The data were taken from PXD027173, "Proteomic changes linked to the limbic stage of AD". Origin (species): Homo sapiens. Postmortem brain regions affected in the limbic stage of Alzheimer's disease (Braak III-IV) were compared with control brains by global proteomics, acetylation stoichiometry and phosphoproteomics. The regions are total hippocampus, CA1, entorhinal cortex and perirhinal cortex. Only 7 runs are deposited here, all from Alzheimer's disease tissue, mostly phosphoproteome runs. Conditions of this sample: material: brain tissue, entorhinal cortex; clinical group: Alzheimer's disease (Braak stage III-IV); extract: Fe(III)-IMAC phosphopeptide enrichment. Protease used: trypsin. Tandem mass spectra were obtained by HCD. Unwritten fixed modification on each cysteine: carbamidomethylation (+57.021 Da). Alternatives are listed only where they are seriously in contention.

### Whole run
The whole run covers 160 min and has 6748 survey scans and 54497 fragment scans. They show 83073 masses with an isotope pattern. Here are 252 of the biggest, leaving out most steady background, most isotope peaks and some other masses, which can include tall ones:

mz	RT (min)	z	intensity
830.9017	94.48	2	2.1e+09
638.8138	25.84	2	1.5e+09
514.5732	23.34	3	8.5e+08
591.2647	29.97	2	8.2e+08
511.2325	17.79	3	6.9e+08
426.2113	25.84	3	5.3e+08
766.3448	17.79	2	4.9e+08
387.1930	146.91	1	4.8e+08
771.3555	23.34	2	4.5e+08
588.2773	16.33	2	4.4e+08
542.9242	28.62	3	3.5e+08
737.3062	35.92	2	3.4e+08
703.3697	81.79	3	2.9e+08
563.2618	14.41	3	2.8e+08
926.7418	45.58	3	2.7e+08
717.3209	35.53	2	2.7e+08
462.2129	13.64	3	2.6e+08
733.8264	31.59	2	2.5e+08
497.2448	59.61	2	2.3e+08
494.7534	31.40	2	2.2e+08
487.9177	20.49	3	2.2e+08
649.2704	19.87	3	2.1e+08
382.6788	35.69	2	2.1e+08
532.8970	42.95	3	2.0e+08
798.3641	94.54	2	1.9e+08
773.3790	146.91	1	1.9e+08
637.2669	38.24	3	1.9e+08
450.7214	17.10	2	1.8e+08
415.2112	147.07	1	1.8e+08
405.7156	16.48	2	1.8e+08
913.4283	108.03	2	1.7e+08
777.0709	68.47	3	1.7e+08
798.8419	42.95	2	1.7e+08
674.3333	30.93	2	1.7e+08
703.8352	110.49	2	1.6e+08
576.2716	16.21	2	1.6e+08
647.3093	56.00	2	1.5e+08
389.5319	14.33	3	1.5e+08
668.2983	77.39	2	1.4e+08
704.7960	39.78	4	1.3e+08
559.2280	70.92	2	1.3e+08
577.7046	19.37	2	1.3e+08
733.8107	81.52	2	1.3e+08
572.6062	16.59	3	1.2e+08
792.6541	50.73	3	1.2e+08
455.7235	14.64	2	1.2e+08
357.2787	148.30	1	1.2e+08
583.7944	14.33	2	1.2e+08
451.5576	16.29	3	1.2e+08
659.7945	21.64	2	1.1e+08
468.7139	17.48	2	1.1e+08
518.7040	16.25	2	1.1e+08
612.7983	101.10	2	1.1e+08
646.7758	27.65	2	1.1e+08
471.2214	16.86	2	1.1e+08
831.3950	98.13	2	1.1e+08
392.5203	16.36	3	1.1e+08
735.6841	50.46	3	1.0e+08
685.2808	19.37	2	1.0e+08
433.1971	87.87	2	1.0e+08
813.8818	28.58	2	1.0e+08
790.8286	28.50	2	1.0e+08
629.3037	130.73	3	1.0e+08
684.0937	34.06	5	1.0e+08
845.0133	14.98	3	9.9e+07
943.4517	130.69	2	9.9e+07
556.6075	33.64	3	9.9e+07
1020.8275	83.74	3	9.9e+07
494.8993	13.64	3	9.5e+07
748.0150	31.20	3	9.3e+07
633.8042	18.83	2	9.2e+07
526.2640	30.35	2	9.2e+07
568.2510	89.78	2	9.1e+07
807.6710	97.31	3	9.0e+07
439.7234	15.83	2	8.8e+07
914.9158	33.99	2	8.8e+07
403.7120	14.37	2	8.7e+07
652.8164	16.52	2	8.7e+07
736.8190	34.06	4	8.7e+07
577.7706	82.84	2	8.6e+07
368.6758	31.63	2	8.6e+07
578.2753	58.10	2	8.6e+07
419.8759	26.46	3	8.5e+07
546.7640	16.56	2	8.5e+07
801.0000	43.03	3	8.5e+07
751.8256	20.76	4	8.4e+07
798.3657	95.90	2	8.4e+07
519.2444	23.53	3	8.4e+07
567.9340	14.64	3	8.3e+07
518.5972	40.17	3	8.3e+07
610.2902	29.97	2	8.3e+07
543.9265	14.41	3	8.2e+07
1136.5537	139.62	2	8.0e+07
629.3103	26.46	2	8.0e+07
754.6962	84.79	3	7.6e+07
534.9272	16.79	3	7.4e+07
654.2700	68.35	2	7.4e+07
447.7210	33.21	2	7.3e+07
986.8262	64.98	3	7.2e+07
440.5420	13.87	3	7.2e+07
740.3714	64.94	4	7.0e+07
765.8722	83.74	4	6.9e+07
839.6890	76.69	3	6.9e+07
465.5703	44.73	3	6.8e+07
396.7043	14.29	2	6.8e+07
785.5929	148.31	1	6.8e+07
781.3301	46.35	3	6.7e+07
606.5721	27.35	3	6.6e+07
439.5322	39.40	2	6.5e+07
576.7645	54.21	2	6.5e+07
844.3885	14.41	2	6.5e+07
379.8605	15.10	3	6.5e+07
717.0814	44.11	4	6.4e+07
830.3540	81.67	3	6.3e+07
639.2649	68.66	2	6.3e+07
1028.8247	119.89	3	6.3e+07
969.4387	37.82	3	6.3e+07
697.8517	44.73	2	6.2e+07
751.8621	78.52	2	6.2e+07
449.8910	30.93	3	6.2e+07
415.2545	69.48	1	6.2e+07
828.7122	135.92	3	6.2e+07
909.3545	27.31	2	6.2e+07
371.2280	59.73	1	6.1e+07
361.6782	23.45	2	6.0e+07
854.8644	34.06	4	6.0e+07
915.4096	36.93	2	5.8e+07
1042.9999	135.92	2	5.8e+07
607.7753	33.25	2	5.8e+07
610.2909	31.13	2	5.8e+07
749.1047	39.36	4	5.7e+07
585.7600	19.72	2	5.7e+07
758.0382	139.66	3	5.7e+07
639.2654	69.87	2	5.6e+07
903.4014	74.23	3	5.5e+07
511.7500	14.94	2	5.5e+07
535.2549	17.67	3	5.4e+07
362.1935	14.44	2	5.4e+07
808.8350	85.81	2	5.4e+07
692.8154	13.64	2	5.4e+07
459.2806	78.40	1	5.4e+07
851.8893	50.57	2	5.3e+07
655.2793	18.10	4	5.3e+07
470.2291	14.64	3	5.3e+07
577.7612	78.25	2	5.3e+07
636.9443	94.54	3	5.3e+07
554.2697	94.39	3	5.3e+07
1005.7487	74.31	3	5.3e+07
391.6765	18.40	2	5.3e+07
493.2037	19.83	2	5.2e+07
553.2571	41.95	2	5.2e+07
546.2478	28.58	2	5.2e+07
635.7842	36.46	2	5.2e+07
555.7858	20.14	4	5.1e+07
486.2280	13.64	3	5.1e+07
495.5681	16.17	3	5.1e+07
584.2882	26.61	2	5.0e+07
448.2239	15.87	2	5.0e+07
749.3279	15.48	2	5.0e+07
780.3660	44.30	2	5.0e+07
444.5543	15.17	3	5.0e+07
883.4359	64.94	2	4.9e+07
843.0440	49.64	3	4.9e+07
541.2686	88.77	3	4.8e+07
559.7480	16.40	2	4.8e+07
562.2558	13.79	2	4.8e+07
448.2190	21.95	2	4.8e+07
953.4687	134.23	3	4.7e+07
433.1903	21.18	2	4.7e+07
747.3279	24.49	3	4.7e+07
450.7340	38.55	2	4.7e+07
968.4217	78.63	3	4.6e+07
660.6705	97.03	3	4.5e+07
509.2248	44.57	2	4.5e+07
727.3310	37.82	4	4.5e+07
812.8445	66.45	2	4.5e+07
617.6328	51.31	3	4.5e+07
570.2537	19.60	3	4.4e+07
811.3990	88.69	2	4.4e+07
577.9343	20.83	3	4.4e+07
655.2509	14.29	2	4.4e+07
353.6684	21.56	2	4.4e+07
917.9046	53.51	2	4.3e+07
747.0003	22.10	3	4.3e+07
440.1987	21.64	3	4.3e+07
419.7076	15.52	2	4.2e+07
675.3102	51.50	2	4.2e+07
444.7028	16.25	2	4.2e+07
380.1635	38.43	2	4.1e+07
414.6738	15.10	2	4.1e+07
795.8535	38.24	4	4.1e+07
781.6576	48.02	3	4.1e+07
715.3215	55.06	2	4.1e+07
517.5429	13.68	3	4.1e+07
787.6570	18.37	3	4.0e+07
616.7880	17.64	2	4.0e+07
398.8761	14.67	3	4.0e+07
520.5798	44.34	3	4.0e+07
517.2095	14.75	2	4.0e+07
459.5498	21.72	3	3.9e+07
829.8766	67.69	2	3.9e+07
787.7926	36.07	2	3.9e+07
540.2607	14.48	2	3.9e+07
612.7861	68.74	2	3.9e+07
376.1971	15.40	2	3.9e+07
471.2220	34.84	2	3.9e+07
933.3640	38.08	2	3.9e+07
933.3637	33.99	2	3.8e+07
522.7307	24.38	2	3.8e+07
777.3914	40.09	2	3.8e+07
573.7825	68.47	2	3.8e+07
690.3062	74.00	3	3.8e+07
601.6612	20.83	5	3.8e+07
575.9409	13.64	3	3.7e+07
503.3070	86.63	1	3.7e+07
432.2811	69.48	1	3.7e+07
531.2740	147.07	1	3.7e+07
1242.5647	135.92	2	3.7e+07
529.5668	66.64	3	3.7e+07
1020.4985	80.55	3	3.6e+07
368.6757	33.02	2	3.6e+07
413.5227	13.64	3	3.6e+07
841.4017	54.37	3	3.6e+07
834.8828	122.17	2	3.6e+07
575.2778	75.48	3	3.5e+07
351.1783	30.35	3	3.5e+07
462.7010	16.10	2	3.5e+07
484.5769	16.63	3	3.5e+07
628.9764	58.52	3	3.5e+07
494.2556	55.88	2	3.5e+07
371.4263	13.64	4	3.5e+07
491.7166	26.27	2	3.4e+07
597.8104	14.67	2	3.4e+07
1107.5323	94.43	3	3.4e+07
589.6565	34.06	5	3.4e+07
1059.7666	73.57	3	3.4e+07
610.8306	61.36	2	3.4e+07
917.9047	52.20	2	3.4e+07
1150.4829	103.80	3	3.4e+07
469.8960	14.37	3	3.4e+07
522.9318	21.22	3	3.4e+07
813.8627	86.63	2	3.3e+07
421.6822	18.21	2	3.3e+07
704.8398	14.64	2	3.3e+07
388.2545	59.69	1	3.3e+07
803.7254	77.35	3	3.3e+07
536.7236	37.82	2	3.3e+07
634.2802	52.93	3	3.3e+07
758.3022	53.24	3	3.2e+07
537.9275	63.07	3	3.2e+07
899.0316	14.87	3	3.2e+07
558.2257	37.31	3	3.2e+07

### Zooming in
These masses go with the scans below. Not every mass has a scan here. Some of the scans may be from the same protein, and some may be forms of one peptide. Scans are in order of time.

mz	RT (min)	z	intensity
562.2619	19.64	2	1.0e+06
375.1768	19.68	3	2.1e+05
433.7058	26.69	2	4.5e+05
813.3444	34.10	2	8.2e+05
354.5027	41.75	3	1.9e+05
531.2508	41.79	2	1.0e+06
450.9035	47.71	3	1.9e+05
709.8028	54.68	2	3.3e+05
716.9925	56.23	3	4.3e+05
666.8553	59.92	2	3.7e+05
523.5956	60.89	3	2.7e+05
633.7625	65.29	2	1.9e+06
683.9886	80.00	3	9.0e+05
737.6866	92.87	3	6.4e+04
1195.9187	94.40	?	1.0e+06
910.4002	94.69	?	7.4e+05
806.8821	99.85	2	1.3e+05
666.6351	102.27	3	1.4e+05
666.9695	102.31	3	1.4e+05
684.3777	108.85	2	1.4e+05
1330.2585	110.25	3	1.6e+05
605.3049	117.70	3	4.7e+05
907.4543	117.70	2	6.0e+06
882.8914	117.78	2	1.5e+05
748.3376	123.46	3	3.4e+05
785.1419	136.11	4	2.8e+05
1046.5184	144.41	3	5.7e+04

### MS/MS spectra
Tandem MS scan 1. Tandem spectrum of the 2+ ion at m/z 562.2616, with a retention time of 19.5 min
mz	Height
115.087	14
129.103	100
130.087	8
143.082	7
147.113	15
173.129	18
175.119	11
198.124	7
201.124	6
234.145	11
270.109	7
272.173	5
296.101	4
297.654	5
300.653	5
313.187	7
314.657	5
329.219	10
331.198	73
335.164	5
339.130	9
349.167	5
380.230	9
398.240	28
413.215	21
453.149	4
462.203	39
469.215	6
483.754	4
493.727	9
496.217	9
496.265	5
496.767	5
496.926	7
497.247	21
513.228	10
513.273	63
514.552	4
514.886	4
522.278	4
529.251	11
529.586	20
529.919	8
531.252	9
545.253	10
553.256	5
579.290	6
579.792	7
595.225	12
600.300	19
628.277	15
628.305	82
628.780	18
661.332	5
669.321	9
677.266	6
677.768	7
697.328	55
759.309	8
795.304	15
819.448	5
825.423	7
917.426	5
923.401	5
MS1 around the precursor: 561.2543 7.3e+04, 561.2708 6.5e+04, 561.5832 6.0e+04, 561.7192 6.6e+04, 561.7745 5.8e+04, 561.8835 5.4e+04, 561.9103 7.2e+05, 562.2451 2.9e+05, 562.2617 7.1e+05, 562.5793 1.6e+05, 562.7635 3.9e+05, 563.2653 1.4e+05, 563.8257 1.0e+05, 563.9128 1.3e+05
Putative peptide: SLKS(+79.97)PPGSDR (very high)
From: Synaptotagmin-like protein 5 (SYTL5, Q8TDW5)
Peaks accounted for: 173.129 -> a2; 175.119 -> y1; 201.124 -> b2; 296.101 -> internal-KS(+79.97); 314.657 -> y6²⁺; 329.219 -> b3; 349.167 -> y7-H3PO4²⁺; 398.240 -> b4-H3PO4; 413.215 -> y8-H3PO4²⁺; 462.203 -> y8²⁺; 496.217 -> b4; 513.273 -> prec-H3PO4²⁺; 531.252 -> y5; 553.256 -> prec-H2O²⁺; 628.305 -> y6; 697.328 -> y7-H3PO4; 795.304 -> y7; 825.423 -> y8-H3PO4; 923.401 -> y8

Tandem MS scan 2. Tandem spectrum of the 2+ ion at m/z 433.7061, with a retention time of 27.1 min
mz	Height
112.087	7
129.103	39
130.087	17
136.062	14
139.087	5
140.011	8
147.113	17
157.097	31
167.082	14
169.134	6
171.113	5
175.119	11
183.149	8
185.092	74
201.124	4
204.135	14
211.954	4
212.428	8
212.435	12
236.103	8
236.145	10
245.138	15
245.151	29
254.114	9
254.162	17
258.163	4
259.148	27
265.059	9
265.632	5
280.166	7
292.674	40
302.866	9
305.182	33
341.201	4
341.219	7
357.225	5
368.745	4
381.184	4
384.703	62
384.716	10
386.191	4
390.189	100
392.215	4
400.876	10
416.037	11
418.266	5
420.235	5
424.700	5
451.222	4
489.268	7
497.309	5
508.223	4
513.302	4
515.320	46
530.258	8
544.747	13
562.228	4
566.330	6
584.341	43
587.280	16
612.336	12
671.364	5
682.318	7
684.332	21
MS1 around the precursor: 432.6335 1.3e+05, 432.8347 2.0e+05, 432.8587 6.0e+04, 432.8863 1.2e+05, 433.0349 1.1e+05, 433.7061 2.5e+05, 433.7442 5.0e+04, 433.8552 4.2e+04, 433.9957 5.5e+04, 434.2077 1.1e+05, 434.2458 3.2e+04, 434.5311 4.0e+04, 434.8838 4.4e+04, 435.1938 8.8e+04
Putative peptide: SPS(+79.97)PLTGK (very high)
From: Signal-induced proliferation-associated 1-like protein 2 (SIPA1L2, Q9P2F8)
Peaks accounted for: 129.103 -> y1-H2O; 130.087 -> y1-NH3; 147.113 -> y1; 157.097 -> a2; 167.082 -> b2-H2O; 185.092 -> b2; 201.124 -> y4-NH3²⁺; 204.135 -> y2; 254.114 -> b3-H3PO4; 258.163 -> y5²⁺; 265.059 -> internal-PS(+79.97); 292.674 -> y6-H3PO4²⁺; 305.182 -> y3; 341.201 -> y7-H3PO4²⁺; 381.184 -> y7-H2O²⁺; 384.716 -> prec-H3PO4²⁺; 390.189 -> y7²⁺; 418.266 -> y4; 424.700 -> prec-H2O²⁺; 497.309 -> y5-H2O; 515.320 -> y5; 562.228 -> b5; 584.341 -> y6-H3PO4; 682.318 -> y6

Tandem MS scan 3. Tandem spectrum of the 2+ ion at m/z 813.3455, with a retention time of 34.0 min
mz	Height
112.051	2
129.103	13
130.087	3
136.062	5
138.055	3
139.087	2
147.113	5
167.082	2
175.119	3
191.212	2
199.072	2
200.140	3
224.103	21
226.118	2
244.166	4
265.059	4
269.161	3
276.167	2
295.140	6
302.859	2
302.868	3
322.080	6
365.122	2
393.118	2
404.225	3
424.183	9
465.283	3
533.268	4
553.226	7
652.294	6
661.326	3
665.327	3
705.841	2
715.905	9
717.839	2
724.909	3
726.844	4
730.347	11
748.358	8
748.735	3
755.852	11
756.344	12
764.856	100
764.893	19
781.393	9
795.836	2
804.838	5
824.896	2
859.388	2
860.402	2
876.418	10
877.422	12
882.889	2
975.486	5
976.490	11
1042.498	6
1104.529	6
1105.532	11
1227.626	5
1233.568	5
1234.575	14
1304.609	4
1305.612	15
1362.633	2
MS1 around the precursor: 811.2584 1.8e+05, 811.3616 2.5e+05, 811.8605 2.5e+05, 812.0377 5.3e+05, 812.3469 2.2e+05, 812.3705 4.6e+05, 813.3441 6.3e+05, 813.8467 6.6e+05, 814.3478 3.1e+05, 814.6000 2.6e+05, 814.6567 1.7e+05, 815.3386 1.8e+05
Putative peptide: S(+79.97)PGAEEVQSQEQTR (very high)
From: Synaptotagmin-like protein 5 (SYTL5, Q8TDW5)
Peaks accounted for: 167.082 -> b2-H3PO4; 175.119 -> y1; 224.103 -> b3-H3PO4; 226.118 -> internal-PGA; 265.059 -> b2; 276.167 -> y2; 295.140 -> b4-H3PO4; 322.080 -> b3; 365.122 -> a4; 393.118 -> b4; 404.225 -> y3; 424.183 -> b5-H3PO4; 533.268 -> y4; 553.226 -> b6-H3PO4; 652.294 -> b7-H3PO4; 661.326 -> y5; 730.347 -> y6-H2O; 748.358 -> y6; 804.838 -> prec-NH3²⁺; 859.388 -> y7-NH3; 876.418 -> y7; 975.486 -> y8; 1104.529 -> y9; 1233.568 -> y10; 1304.609 -> y11

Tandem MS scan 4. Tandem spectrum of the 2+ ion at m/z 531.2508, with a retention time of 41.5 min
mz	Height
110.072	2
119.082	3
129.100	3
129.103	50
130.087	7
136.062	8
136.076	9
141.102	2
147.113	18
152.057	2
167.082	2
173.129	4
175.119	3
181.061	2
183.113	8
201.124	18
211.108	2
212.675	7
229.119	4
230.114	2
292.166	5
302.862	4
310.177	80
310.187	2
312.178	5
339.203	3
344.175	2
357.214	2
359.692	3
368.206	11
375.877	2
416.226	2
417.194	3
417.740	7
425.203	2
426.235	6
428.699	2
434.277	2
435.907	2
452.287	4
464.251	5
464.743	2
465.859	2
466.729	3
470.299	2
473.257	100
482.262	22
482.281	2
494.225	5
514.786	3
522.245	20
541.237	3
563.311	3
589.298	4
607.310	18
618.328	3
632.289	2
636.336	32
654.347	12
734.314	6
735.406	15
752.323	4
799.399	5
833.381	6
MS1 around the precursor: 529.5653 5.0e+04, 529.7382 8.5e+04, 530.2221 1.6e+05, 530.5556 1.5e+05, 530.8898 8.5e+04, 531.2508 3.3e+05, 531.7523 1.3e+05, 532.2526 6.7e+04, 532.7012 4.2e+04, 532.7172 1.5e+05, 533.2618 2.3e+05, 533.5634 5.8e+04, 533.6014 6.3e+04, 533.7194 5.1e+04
Putative peptide: EVKLS(+79.97)DYK (very high)
From: Peroxiredoxin-2 (PRDX2, P32119)
Peaks accounted for: 129.103 -> y1-H2O; 130.087 -> y1-NH3; 136.076 -> imm Y; 147.113 -> y1; 201.124 -> a2; 211.108 -> b2-H2O; 229.119 -> b2; 292.166 -> y2-H2O; 310.177 -> y2; 339.203 -> b3-H2O; 357.214 -> b3; 368.206 -> y6-H3PO4²⁺; 417.194 -> y6²⁺; 417.740 -> y7-H3PO4²⁺; 425.203 -> y3; 452.287 -> b4-H2O; 466.729 -> y7²⁺; 470.299 -> b4; 482.262 -> prec-H3PO4²⁺; 494.225 -> y4-H3PO4; 522.245 -> prec-H2O²⁺; 607.310 -> y5-H3PO4; 654.347 -> b6-H3PO4; 734.314 -> b6-H2O; 735.406 -> y6-H3PO4; 752.323 -> b6; 833.381 -> y6

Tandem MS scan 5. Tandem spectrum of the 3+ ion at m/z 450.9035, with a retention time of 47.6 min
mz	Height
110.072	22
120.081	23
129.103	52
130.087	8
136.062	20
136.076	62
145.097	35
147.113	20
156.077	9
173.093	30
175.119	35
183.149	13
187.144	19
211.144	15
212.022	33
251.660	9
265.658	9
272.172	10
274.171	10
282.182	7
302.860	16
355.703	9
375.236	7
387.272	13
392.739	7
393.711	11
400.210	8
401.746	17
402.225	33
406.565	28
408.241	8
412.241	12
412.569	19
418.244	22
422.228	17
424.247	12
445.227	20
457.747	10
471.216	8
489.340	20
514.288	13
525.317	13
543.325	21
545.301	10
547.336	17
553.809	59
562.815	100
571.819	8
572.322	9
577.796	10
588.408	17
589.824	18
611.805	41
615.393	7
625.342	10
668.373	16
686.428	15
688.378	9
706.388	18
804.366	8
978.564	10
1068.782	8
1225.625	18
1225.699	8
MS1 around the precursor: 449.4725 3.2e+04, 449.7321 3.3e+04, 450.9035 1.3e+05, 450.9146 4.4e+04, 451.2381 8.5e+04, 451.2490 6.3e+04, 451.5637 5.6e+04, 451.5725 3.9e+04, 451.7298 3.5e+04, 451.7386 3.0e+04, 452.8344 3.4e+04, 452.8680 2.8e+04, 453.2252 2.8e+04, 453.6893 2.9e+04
Putative peptide: KPLAHYSS(+79.97)LVR (low); else KPLAHYS(+79.97)SLVR (very low)
From: Next to BRCA1 gene 1 protein (NBR1, Q14596)
Fragments explained for the leading candidate: 110.072 -> imm H; 136.076 -> imm Y; 175.119 -> y1; 265.658 -> b5-NH3²⁺; 274.171 -> b5²⁺; 282.182 -> internal-PLA; 355.703 -> b6²⁺; 387.272 -> y3; 418.244 -> prec-H3PO4³⁺; 422.228 -> y7-H3PO4²⁺; 445.227 -> prec-NH3³⁺; 457.747 -> y8-H3PO4²⁺; 471.216 -> y7²⁺; 514.288 -> y9-H3PO4²⁺; 543.325 -> y5-H3PO4; 547.336 -> b5; 562.815 -> y10-H3PO4²⁺; 611.805 -> y10²⁺; 706.388 -> y6-H3PO4; 804.366 -> y6

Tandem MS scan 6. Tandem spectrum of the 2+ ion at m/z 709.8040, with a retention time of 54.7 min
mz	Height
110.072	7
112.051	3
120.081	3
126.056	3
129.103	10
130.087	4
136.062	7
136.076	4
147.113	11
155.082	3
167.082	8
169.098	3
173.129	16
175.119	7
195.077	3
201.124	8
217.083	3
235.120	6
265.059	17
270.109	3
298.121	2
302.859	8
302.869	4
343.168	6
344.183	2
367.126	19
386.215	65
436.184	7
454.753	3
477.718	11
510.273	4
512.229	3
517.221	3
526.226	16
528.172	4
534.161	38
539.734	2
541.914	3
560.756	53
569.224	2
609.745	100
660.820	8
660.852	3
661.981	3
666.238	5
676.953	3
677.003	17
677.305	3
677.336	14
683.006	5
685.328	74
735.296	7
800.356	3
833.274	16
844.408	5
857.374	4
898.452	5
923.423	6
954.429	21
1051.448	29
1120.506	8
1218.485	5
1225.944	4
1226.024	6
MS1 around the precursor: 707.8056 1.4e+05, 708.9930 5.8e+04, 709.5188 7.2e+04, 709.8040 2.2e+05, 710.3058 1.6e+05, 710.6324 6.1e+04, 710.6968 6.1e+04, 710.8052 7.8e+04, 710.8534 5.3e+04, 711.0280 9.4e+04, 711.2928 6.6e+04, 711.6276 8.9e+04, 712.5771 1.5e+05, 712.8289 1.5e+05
Putative peptide: SLPS(+79.97)PGDPSDPGGR (very high)
From: APC membrane recruitment protein 3 (AMER3, Q8N944)
Peaks accounted for: 155.082 -> internal-PG; 173.129 -> a2; 175.119 -> y1; 201.124 -> b2; 265.059 -> internal-PS(+79.97); 270.109 -> internal-PGD; 343.168 -> y7²⁺; 386.215 -> y4; 477.718 -> y10²⁺; 512.229 -> y11-H3PO4²⁺; 534.161 -> internal-PS(+79.97)PGD; 560.756 -> y12-H3PO4²⁺; 569.224 -> internal-PGDPSD; 609.745 -> y12²⁺; 660.820 -> prec-H3PO4²⁺; 685.328 -> y7; 800.356 -> y8; 857.374 -> y9; 954.429 -> y10; 1120.506 -> y12-H3PO4; 1218.485 -> y12

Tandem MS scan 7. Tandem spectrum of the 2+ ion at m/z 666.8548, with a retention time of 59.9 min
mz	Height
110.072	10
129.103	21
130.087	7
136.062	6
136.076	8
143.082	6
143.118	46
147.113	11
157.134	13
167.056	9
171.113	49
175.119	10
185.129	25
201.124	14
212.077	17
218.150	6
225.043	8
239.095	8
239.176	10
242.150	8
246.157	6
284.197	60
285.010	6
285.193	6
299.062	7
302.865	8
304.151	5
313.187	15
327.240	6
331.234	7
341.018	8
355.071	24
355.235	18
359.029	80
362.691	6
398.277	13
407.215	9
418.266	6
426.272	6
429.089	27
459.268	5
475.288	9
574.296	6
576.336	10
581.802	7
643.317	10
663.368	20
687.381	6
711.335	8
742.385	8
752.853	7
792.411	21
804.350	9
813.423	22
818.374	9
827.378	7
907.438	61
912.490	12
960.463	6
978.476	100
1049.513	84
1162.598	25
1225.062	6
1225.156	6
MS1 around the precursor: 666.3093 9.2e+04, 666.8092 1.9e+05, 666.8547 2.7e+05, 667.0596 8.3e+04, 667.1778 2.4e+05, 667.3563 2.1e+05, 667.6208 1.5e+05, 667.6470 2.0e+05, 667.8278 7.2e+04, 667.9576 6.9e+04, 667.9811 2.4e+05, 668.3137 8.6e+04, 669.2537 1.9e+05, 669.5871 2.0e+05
Putative peptide: GILAADESTGSIAK (very high)
From: Fructose-bisphosphate aldolase A (ALDOA, P04075)
Peaks accounted for: 129.103 -> y1-H2O; 130.087 -> y1-NH3; 143.082 -> internal-AA; 143.118 -> a2; 147.113 -> y1; 157.134 -> internal-LA-CO; 171.113 -> b2; 185.129 -> internal-LA; 201.124 -> y2-NH3; 218.150 -> y2; 284.197 -> b3; 327.240 -> a4; 331.234 -> y3; 355.235 -> b4; 398.277 -> a5; 418.266 -> y4; 426.272 -> b5; 475.288 -> y5; 576.336 -> y6; 581.802 -> y12²⁺; 663.368 -> y7; 792.411 -> y8; 907.438 -> y9; 960.463 -> y10-H2O; 978.476 -> y10; 1049.513 -> y11; 1162.598 -> y12

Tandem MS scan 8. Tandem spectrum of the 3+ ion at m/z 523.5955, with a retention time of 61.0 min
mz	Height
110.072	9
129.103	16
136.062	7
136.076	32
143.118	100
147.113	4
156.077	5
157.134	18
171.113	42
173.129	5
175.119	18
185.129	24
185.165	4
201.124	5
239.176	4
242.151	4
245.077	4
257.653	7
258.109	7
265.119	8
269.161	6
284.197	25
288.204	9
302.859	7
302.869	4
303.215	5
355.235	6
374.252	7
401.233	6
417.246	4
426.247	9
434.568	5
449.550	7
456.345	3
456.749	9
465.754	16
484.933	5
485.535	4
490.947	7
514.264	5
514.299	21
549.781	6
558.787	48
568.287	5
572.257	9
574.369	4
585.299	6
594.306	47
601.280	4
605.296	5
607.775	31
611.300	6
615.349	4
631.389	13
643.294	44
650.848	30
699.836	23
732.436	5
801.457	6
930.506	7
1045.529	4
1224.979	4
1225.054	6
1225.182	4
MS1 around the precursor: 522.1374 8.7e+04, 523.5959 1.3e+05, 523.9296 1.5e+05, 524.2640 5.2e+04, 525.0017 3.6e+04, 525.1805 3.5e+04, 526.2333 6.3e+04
Relative to scan 7, the neutral mass is about 236.07 Da heavier. The peaks in common include that scan's b2, b3 and b4. Shifted by that mass, divided by the ion's charge: that scan's y12²⁺ to 699.836 (y13²⁺ here).
Putative peptide: GILAADES(+79.97)TGSIAKR (high)
From: Fructose-bisphosphate aldolase A (ALDOA, P04075)
Peaks accounted for: 143.118 -> a2; 157.134 -> internal-LA-CO; 171.113 -> b2; 173.129 -> internal-SI-CO; 175.119 -> y1; 185.129 -> internal-LA; 201.124 -> internal-SI; 245.077 -> internal-DE; 258.109 -> internal-AAD; 284.197 -> b3; 303.215 -> y2; 355.235 -> b4; 374.252 -> y3; 401.233 -> y8-H3PO4²⁺; 465.754 -> y9-H3PO4²⁺; 558.787 -> y11-H3PO4²⁺; 572.257 -> y10²⁺; 574.369 -> y5; 594.306 -> y12-H3PO4²⁺; 607.775 -> y11²⁺; 631.389 -> y6; 643.294 -> y12²⁺; 650.848 -> y13-H3PO4²⁺; 699.836 -> y13²⁺; 732.436 -> y7; 801.457 -> y8-H3PO4; 930.506 -> y9-H3PO4; 1045.529 -> y10-H3PO4

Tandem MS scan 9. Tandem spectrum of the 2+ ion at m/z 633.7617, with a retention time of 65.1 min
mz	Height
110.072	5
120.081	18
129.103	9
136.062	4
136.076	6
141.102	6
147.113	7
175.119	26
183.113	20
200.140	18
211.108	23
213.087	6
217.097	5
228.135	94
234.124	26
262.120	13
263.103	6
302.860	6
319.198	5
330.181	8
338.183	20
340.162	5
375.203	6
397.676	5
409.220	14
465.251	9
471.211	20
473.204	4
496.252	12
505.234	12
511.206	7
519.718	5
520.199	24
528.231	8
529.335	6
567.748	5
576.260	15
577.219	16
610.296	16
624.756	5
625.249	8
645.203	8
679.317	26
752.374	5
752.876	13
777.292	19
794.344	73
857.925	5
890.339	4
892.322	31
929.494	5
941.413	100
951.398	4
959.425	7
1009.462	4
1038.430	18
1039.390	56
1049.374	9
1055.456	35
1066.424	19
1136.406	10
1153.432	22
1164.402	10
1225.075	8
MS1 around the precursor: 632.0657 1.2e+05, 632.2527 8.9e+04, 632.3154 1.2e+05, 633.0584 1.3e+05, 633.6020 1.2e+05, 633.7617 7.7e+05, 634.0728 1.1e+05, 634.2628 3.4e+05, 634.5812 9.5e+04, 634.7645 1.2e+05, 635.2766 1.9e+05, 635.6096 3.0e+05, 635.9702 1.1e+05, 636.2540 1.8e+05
Putative peptide: INFDS(+79.97)NSAYR (very high)
From: Succinate--CoA ligase [ADP-forming] subunit beta, mitochondrial (SUCLA2, Q9P2R7)
Peaks accounted for: 120.081 -> imm F; 136.076 -> imm Y; 175.119 -> y1; 200.140 -> a2; 211.108 -> b2-NH3; 228.135 -> b2; 234.124 -> internal-NF-CO; 262.120 -> internal-NF; 263.103 -> internal-FD; 338.183 -> y2; 340.162 -> y6-H3PO4²⁺; 375.203 -> b3; 397.676 -> y7-H3PO4²⁺; 409.220 -> y3; 471.211 -> y8-H3PO4²⁺; 473.204 -> b4-NH3; 496.252 -> y4; 520.199 -> y8²⁺; 528.231 -> y9-H3PO4²⁺; 577.219 -> y9²⁺; 610.296 -> y5; 624.756 -> prec-H2O²⁺; 625.249 -> prec-NH3²⁺; 679.317 -> y6-H3PO4; 777.292 -> y6; 794.344 -> y7-H3PO4; 892.322 -> y7; 941.413 -> y8-H3PO4; 1039.390 -> y8; 1055.456 -> y9-H3PO4; 1136.406 -> y9-NH3; 1153.432 -> y9

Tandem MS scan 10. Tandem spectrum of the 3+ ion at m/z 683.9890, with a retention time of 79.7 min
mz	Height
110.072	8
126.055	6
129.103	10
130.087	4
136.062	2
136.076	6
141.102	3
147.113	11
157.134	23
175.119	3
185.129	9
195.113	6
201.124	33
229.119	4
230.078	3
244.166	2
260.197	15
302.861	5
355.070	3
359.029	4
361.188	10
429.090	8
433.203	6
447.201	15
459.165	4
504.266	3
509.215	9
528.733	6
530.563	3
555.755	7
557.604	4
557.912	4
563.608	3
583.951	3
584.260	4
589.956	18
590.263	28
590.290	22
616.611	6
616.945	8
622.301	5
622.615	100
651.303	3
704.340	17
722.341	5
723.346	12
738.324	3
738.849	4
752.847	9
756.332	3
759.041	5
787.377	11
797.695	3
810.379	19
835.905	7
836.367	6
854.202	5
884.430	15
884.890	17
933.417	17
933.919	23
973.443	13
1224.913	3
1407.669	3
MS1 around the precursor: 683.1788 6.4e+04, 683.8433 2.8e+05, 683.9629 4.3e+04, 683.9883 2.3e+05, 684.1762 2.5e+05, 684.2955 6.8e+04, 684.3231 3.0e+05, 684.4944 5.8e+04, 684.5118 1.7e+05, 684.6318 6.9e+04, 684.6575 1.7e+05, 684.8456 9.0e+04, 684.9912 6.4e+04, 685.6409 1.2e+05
Putative peptide: ALPPPS(+79.97)PSLHYSTLSCSR (very high)
From: Protein shisa-7 (SHISA7, A6NL88)
Peaks accounted for: 110.072 -> imm H; 136.076 -> imm Y; 157.134 -> a2; 175.119 -> y1; 185.129 -> b2; 459.165 -> internal-PPPS(+79.97); 509.215 -> y4; 555.755 -> y9²⁺; 590.263 -> y15³⁺; 622.301 -> y5; 622.615 -> y16³⁺; 704.340 -> y12²⁺; 723.346 -> y6; 738.849 -> y13-H3PO4²⁺; 787.377 -> y14-H3PO4²⁺; 810.379 -> y7; 835.905 -> y15-H3PO4²⁺; 836.367 -> y14²⁺; 884.430 -> y16-H3PO4²⁺; 884.890 -> y15²⁺; 933.417 -> y16²⁺; 933.919 -> y16²⁺ isotope; 973.443 -> y8; 1407.669 -> y12

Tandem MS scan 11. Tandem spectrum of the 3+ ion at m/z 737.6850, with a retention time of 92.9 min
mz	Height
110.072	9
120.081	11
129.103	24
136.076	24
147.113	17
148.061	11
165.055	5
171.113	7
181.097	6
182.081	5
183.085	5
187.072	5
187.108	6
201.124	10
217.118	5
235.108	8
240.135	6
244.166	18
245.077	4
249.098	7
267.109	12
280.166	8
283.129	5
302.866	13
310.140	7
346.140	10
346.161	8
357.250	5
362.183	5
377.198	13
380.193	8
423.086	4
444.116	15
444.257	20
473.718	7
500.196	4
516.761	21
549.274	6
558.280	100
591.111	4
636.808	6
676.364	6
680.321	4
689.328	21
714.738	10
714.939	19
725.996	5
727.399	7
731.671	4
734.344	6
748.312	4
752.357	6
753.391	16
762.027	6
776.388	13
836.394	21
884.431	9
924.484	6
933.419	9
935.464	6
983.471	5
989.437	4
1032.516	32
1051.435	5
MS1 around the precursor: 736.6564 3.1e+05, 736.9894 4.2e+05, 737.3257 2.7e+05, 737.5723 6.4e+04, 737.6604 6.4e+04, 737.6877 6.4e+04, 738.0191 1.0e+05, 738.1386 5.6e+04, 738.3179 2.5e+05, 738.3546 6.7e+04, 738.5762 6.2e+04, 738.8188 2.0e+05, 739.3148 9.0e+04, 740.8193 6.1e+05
Putative peptide: EHLLS(+79.97)PPRS(+79.97)PALPPDPTAR (high)
From: Protein shisa-7 (SHISA7, A6NL88)
Peaks accounted for: 110.072 -> imm H; 249.098 -> b2-H2O; 267.109 -> b2; 362.183 -> b3-H2O; 377.198 -> y7²⁺; 380.193 -> b3; 444.257 -> y4; 727.399 -> y14-H3PO4²⁺; 753.391 -> y7; 776.388 -> y14²⁺

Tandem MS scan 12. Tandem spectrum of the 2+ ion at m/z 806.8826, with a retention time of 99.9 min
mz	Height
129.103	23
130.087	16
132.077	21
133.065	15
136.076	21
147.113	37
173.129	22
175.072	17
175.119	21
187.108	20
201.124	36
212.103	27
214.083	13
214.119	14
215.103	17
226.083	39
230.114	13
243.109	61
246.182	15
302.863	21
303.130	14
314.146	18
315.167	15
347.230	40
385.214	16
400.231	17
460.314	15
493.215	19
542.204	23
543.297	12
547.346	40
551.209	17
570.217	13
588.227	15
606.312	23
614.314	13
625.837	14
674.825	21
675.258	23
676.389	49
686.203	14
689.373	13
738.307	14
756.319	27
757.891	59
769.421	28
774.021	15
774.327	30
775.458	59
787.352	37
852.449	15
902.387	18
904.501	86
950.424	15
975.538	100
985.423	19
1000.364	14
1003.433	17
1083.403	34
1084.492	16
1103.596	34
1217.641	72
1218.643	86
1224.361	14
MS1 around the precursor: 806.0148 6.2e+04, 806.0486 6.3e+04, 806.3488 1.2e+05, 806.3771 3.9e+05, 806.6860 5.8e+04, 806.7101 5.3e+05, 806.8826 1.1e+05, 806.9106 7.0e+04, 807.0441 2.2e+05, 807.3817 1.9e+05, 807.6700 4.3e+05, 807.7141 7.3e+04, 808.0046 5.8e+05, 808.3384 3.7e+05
Putative peptide: YTIGDIFVHS(+79.97)PQR (high)
From: Signal-induced proliferation-associated 1-like protein 2 (SIPA1L2, Q9P2F8)
Peaks accounted for: 136.076 -> imm Y; 175.119 -> y1; 400.231 -> y3; 606.312 -> y5-H3PO4; 625.837 -> y11-H3PO4²⁺; 674.825 -> y11²⁺; 757.891 -> prec-H3PO4²⁺; 852.449 -> y7-H3PO4; 950.424 -> y7

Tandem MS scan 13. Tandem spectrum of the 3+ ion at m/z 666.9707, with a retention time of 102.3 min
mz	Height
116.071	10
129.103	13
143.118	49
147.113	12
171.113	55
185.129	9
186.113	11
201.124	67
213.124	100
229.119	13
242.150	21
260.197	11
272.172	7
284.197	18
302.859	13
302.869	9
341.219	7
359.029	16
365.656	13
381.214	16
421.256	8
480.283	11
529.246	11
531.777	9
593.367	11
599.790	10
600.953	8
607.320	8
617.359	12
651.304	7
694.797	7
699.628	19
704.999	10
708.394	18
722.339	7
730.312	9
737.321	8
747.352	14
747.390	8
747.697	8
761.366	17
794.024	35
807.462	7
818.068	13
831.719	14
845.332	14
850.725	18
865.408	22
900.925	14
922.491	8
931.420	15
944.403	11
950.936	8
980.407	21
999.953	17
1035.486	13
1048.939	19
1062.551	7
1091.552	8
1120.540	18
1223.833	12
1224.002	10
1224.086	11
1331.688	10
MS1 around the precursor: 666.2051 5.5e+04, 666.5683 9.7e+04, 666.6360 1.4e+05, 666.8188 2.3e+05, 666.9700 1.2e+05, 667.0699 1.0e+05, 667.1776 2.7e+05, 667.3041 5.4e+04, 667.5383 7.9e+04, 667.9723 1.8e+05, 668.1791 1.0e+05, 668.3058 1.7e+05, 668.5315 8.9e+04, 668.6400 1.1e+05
Putative peptide: VADGKS(+79.97)VTGT(+79.97)DVDIVFSK at M+1 (moderate); else VADGKS(+79.97)VT(+79.97)GTDVDIVFSK at M+1 (very low); else VADGKSVT(+79.97)GT(+79.97)DVDIVFSK at M+1 (very low)
From: Tubulin polymerization-promoting protein family member 3 (TPPP3, Q9BW30)
Fragments explained for the leading candidate: 129.103 -> y1-H2O; 143.118 -> a2; 147.113 -> y1; 171.113 -> b2; 381.214 -> y3; 480.283 -> y4; 531.777 -> y10-H3PO4²⁺; 593.367 -> y5; 708.394 -> y6; 737.321 -> b7; 807.462 -> y7; 865.408 -> y16-H3PO4²⁺; 900.925 -> y17-H3PO4²⁺; 922.491 -> y8; 1062.551 -> y10-H3PO4

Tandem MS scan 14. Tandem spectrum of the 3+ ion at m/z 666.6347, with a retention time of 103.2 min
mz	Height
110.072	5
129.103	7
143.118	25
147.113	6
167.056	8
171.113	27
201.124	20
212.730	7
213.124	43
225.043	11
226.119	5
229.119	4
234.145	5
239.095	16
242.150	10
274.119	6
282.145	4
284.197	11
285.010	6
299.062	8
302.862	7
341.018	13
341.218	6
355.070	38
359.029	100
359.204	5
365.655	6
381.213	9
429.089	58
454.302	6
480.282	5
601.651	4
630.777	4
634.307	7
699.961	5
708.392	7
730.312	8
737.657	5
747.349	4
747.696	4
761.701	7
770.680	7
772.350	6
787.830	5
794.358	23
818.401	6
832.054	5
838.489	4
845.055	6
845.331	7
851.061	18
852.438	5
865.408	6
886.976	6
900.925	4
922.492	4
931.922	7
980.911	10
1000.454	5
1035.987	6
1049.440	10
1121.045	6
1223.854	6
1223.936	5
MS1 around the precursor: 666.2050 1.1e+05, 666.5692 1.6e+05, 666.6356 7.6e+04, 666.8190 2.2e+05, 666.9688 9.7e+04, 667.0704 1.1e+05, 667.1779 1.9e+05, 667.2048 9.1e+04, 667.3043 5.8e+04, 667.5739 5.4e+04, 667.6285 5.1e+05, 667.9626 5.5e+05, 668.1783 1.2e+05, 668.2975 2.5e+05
Putative peptide: VADGKS(+79.97)VT(+79.97)GTDVDIVFSK (low); else VADGKS(+79.97)VTGT(+79.97)DVDIVFSK (very low); else VADGKSVT(+79.97)GT(+79.97)DVDIVFSK (very low)
From: Tubulin polymerization-promoting protein family member 3 (TPPP3, Q9BW30)
Fragments explained for the leading candidate: 129.103 -> y1-H2O; 143.118 -> a2; 147.113 -> y1; 171.113 -> b2; 234.145 -> y2; 381.213 -> y3; 480.282 -> y4; 708.392 -> y6; 865.408 -> y16-H3PO4²⁺; 900.925 -> y17-H3PO4²⁺; 922.492 -> y8

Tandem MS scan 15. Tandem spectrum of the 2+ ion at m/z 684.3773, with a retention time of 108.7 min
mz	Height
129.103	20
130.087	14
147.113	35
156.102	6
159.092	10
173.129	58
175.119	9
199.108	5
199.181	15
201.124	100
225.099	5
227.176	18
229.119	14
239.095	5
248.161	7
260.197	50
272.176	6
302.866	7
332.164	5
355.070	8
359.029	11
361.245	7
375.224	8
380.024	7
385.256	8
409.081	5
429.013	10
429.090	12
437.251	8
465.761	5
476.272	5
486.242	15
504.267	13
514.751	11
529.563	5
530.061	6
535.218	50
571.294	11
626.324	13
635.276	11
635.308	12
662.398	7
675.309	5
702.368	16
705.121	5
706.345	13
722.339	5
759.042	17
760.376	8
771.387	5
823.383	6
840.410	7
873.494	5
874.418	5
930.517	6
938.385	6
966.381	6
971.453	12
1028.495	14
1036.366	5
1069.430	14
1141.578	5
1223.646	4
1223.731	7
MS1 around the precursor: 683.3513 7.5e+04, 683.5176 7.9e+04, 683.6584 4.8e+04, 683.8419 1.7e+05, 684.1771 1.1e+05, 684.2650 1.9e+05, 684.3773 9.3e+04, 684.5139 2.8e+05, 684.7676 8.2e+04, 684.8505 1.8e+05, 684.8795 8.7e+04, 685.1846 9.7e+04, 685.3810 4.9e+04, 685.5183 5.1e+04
Putative peptide: LLLGPGGPPT(+79.97)PLR (very high)
From: Protein shisa-7 (SHISA7, A6NL88)
Peaks accounted for: 175.119 -> y1; 199.181 -> a2; 227.176 -> b2; 385.256 -> y3; 437.251 -> y9-H3PO4²⁺; 465.761 -> y10-H3PO4²⁺; 486.242 -> y9²⁺; 514.751 -> y10²⁺; 571.294 -> y11²⁺; 662.398 -> y6-H3PO4; 760.376 -> y6; 873.494 -> y9-H3PO4; 874.418 -> y8; 930.517 -> y10-H3PO4; 1028.495 -> y10; 1141.578 -> y11

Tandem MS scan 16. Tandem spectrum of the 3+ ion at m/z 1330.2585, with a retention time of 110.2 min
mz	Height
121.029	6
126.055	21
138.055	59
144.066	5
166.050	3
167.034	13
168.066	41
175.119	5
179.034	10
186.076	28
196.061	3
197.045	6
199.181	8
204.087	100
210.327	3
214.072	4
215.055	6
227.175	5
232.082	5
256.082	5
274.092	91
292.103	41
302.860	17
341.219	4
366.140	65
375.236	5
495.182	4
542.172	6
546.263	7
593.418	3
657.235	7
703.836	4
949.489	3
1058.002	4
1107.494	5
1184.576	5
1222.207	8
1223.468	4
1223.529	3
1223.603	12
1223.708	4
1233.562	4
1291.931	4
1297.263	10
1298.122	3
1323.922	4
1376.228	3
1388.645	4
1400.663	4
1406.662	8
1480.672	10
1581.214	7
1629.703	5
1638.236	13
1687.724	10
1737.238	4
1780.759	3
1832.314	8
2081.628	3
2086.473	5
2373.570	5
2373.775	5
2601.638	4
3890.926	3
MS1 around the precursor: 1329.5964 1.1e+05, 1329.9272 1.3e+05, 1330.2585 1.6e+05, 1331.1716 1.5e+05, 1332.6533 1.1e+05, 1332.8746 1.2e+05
Putative peptide: none found

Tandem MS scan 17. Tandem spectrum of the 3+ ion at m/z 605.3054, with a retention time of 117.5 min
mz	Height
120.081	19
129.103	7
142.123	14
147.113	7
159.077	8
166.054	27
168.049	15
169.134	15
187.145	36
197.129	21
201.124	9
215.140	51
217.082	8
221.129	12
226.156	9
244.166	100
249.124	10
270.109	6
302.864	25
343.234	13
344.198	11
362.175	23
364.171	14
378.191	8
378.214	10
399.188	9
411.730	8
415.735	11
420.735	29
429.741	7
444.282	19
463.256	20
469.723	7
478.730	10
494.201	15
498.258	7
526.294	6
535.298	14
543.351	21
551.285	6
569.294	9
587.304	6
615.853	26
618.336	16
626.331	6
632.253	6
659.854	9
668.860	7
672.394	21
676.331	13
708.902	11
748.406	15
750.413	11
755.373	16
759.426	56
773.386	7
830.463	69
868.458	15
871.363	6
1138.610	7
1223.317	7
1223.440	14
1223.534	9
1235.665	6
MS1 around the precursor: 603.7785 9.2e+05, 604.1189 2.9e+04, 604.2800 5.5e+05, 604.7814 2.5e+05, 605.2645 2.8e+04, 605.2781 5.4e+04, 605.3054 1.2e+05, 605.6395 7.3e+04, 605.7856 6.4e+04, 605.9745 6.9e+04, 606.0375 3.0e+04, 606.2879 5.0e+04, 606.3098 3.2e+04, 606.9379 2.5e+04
Putative peptide: ITFTPSS(+79.97)GIASEVTVPK (high); else ITFTPS(+79.97)SGIASEVTVPK (very low)
From: Tenascin-R (TNR, Q92752)
Fragments explained for the leading candidate: 120.081 -> imm F; 129.103 -> y1-H2O; 147.113 -> y1; 159.077 -> internal-AS; 187.145 -> a2; 197.129 -> b2-H2O; 201.124 -> internal-VT; 215.140 -> b2; 217.082 -> internal-SE; 221.129 -> internal-TF-CO; 226.156 -> y2-H2O; 244.166 -> y2; 249.124 -> internal-TF; 343.234 -> y3; 344.198 -> b3-H2O; 415.735 -> y8²⁺; 444.282 -> y4; 463.256 -> b4; 535.298 -> y11-H3PO4²⁺; 543.351 -> y5; 672.394 -> y6; 676.331 -> y13²⁺; 759.426 -> y7; 773.386 -> b8-H3PO4; 830.463 -> y8; 871.363 -> b8

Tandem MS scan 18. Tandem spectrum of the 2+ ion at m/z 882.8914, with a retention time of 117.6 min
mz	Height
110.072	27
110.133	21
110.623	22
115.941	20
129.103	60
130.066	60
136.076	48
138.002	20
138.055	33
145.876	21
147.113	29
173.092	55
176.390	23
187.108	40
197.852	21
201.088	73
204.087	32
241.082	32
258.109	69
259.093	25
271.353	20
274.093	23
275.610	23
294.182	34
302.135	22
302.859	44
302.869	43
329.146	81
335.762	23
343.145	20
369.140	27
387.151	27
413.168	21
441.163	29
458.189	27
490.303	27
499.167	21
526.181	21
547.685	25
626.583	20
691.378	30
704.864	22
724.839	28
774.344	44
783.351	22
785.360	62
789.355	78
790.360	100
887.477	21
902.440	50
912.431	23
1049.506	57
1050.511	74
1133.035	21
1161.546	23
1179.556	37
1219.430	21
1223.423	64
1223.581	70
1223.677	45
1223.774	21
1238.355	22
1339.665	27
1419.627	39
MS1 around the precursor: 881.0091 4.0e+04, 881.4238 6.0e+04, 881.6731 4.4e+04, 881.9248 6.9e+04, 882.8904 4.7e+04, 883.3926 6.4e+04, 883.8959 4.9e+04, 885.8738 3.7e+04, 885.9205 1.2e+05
Putative peptide: AEQEEEFISNT(+79.97)LFK (high)
From: Coiled-coil domain-containing protein 6 (CCDC6, Q16204)
Peaks accounted for: 129.103 -> y1-H2O; 147.113 -> y1; 173.092 -> a2; 201.088 -> b2; 294.182 -> y2; 329.146 -> b3; 369.140 -> internal-EQE-H2O; 387.151 -> internal-EQE; 441.163 -> b4-NH3; 458.189 -> b4; 490.303 -> y4-H3PO4; 691.378 -> y6-H3PO4; 774.344 -> y12-NH3²⁺; 789.355 -> y6; 902.440 -> y7; 1049.506 -> y8; 1050.511 -> y8 isotope

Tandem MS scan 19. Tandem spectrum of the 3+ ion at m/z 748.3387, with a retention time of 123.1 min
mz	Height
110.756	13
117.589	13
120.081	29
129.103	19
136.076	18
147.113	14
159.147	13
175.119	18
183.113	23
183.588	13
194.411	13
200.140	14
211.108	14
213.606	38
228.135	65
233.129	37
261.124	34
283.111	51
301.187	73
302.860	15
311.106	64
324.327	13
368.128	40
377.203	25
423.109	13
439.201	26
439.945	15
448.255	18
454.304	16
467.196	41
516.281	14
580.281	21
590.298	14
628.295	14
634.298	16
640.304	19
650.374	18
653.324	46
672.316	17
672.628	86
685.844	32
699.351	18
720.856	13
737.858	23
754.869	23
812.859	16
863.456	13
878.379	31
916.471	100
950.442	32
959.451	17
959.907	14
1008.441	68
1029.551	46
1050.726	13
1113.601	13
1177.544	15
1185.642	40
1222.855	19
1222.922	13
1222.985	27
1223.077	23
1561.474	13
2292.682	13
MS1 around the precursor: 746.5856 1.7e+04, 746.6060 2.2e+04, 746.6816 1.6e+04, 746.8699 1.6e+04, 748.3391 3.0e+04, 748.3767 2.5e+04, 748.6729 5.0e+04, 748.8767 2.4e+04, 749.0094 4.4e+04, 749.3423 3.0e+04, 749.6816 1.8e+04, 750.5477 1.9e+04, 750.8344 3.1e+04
Putative peptide: INPYMSS(+79.97)PCHIEMILTEK (moderate); else INPYMS(+79.97)SPCHIEMILTEK (very low)
From: Large ribosomal subunit protein uL22 (RPL17, P18621)
Fragments explained for the leading candidate: 129.103 -> y1-H2O; 136.076 -> imm Y; 147.113 -> y1; 200.140 -> a2; 211.108 -> b2-NH3; 228.135 -> b2; 377.203 -> y3; 672.628 -> y16³⁺; 685.844 -> y11²⁺; 812.859 -> y13²⁺; 863.456 -> y7; 878.379 -> y14²⁺; 959.451 -> y16-H3PO4²⁺; 959.907 -> y15²⁺; 1008.441 -> y16²⁺; 1113.601 -> y9

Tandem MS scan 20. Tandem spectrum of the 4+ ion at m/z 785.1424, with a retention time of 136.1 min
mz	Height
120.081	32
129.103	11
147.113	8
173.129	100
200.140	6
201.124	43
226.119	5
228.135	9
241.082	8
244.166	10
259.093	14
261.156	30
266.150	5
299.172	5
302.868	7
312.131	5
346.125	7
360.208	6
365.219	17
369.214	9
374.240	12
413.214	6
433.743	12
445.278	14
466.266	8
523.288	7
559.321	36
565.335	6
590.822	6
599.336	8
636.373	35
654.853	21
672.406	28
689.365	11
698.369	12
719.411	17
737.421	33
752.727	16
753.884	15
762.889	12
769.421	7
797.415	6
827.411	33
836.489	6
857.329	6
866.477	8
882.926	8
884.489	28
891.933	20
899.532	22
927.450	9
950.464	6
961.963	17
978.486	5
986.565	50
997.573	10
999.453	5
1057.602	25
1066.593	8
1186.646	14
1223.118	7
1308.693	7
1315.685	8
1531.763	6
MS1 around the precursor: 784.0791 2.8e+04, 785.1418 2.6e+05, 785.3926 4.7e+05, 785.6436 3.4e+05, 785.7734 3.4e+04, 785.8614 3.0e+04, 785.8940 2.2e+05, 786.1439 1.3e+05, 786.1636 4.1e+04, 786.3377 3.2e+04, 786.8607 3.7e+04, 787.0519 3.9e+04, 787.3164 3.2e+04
Putative peptide: TVPPAVTGITFLS(+79.97)GGQSEEEASINLNAINK (moderate); else TVPPAVTGIT(+79.97)FLSGGQSEEEASINLNAINK (very low); else TVPPAVTGITFLSGGQS(+79.97)EEEASINLNAINK (very low)
From: Fructose-bisphosphate aldolase A (ALDOA, P04075)
Fragments explained for the leading candidate: 120.081 -> imm F; 129.103 -> y1-H2O; 147.113 -> y1; 173.129 -> a2; 200.140 -> internal-IN-CO; 201.124 -> b2; 228.135 -> internal-IN; 241.082 -> internal-EE-H2O; 259.093 -> internal-EE; 261.156 -> y2; 266.150 -> internal-PPA; 299.172 -> internal-LNA; 346.125 -> internal-SEE; 365.219 -> internal-VPPA; 369.214 -> internal-PAVT; 374.240 -> y3; 413.214 -> internal-NLNA; 445.278 -> y4; 466.266 -> b5; 523.288 -> internal-PPAVTG; 559.321 -> y5; 565.335 -> b6; 672.406 -> y6; 769.421 -> y7-NH3; 836.489 -> b9; 899.532 -> y8; 978.486 -> y19-H3PO4²⁺; 986.565 -> y9; 1057.602 -> y10; 1066.593 -> b11-H2O; 1186.646 -> y11; 1315.685 -> y12; 1531.763 -> y14

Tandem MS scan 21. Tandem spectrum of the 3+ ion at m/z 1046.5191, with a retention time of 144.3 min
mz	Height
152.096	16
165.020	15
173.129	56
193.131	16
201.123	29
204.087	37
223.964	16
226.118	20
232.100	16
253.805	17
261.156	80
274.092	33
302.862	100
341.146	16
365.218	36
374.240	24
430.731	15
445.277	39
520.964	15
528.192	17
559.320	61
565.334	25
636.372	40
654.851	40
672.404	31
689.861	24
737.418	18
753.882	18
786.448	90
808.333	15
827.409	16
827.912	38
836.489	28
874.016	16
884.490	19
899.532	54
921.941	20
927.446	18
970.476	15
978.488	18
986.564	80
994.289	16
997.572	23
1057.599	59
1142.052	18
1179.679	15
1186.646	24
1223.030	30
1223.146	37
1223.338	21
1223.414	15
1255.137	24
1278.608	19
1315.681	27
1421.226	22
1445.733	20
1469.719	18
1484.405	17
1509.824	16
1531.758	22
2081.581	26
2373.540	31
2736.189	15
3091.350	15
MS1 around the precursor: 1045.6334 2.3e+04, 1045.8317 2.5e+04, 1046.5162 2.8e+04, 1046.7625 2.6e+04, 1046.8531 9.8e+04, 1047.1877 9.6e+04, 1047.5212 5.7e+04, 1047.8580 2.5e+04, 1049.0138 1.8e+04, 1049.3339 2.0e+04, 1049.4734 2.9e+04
Putative peptide: TVPPAVTGITFLS(+79.97)GGQSEEEASINLNAINK (high); else TVPPAVTGITFLSGGQS(+79.97)EEEASINLNAINK (very low)
From: Fructose-bisphosphate aldolase A (ALDOA, P04075)
Fragments explained for the leading candidate: 173.129 -> a2; 201.123 -> b2; 261.156 -> y2; 365.218 -> internal-VPPA; 374.240 -> y3; 445.277 -> y4; 559.320 -> y5; 565.334 -> b6; 672.404 -> y6; 786.448 -> y7; 836.489 -> b9; 899.532 -> y8; 921.941 -> y18-H3PO4²⁺; 978.488 -> y19-H3PO4²⁺; 986.564 -> y9; 1057.599 -> y10; 1179.679 -> b12-H2O; 1186.646 -> y11; 1278.608 -> y24-NH3²⁺; 1315.681 -> y12; 1531.758 -> y14

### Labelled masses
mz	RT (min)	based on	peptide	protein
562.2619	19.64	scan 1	SLKS(+79.97)PPGSDR	SYTL5
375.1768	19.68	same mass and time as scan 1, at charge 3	SLKS(+79.97)PPGSDR	SYTL5
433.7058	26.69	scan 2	SPS(+79.97)PLTGK	SIPA1L2
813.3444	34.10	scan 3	S(+79.97)PGAEEVQSQEQTR	SYTL5
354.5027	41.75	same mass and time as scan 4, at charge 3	EVKLS(+79.97)DYK	PRDX2
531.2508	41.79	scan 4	EVKLS(+79.97)DYK	PRDX2
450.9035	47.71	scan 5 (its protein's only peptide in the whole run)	KPLAHYSS(+79.97)LVR (site uncertain)	NBR1 (rests on one peptide)
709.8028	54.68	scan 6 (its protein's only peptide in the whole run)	SLPS(+79.97)PGDPSDPGGR	AMER3 (rests on one peptide)
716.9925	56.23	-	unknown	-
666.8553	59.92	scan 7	GILAADESTGSIAK	ALDOA
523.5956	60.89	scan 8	GILAADES(+79.97)TGSIAKR	ALDOA
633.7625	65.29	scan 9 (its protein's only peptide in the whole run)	INFDS(+79.97)NSAYR	SUCLA2 (rests on one peptide)
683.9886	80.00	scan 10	ALPPPS(+79.97)PSLHYSTLSCSR	SHISA7
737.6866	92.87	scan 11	EHLLS(+79.97)PPRS(+79.97)PALPPDPTAR	SHISA7
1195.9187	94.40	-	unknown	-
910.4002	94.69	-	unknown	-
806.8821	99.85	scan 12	YTIGDIFVHS(+79.97)PQR	SIPA1L2
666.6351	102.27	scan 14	VADGKS(+79.97)VT(+79.97)GTDVDIVFSK (site uncertain)	TPPP3
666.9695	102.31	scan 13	VADGKS(+79.97)VTGT(+79.97)DVDIVFSK at M+1 (site uncertain)	TPPP3
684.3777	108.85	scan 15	LLLGPGGPPT(+79.97)PLR	SHISA7
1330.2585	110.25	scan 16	unknown	-
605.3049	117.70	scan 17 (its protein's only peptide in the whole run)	ITFTPSS(+79.97)GIASEVTVPK (site uncertain)	TNR (rests on one peptide)
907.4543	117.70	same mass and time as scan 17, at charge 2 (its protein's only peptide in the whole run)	ITFTPSS(+79.97)GIASEVTVPK (site uncertain)	TNR (rests on one peptide)
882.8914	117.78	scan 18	AEQEEEFISNT(+79.97)LFK	CCDC6
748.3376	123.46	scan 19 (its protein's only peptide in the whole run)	INPYMSS(+79.97)PCHIEMILTEK (site uncertain)	RPL17 (rests on one peptide)
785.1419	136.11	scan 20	TVPPAVTGITFLS(+79.97)GGQSEEEASINLNAINK (site uncertain)	ALDOA
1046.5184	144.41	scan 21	TVPPAVTGITFLS(+79.97)GGQSEEEASINLNAINK (site uncertain)	ALDOA

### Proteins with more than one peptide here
- Scans 1 and 3: 2 peptides of Synaptotagmin-like protein 5 (SYTL5, Q8TDW5). These scans cover residues 147-160 and 221-230 of its 730 residues.
- Scans 2 and 12: 2 peptides of Signal-induced proliferation-associated 1-like protein 2 (SIPA1L2, Q9P2F8). These scans cover residues 139-151 and 1650-1657 of its 1722 residues.
- Scans 7, 8, 20 and 21: 3 peptides of Fructose-bisphosphate aldolase A (ALDOA, P04075). These scans cover residues 29-43 and 260-289 of its 364 residues.
- Scans 10, 11 and 15: 3 peptides of Protein shisa-7 (SHISA7, A6NL88). These scans cover residues 279-296, 426-444 and 454-466 of its 538 residues.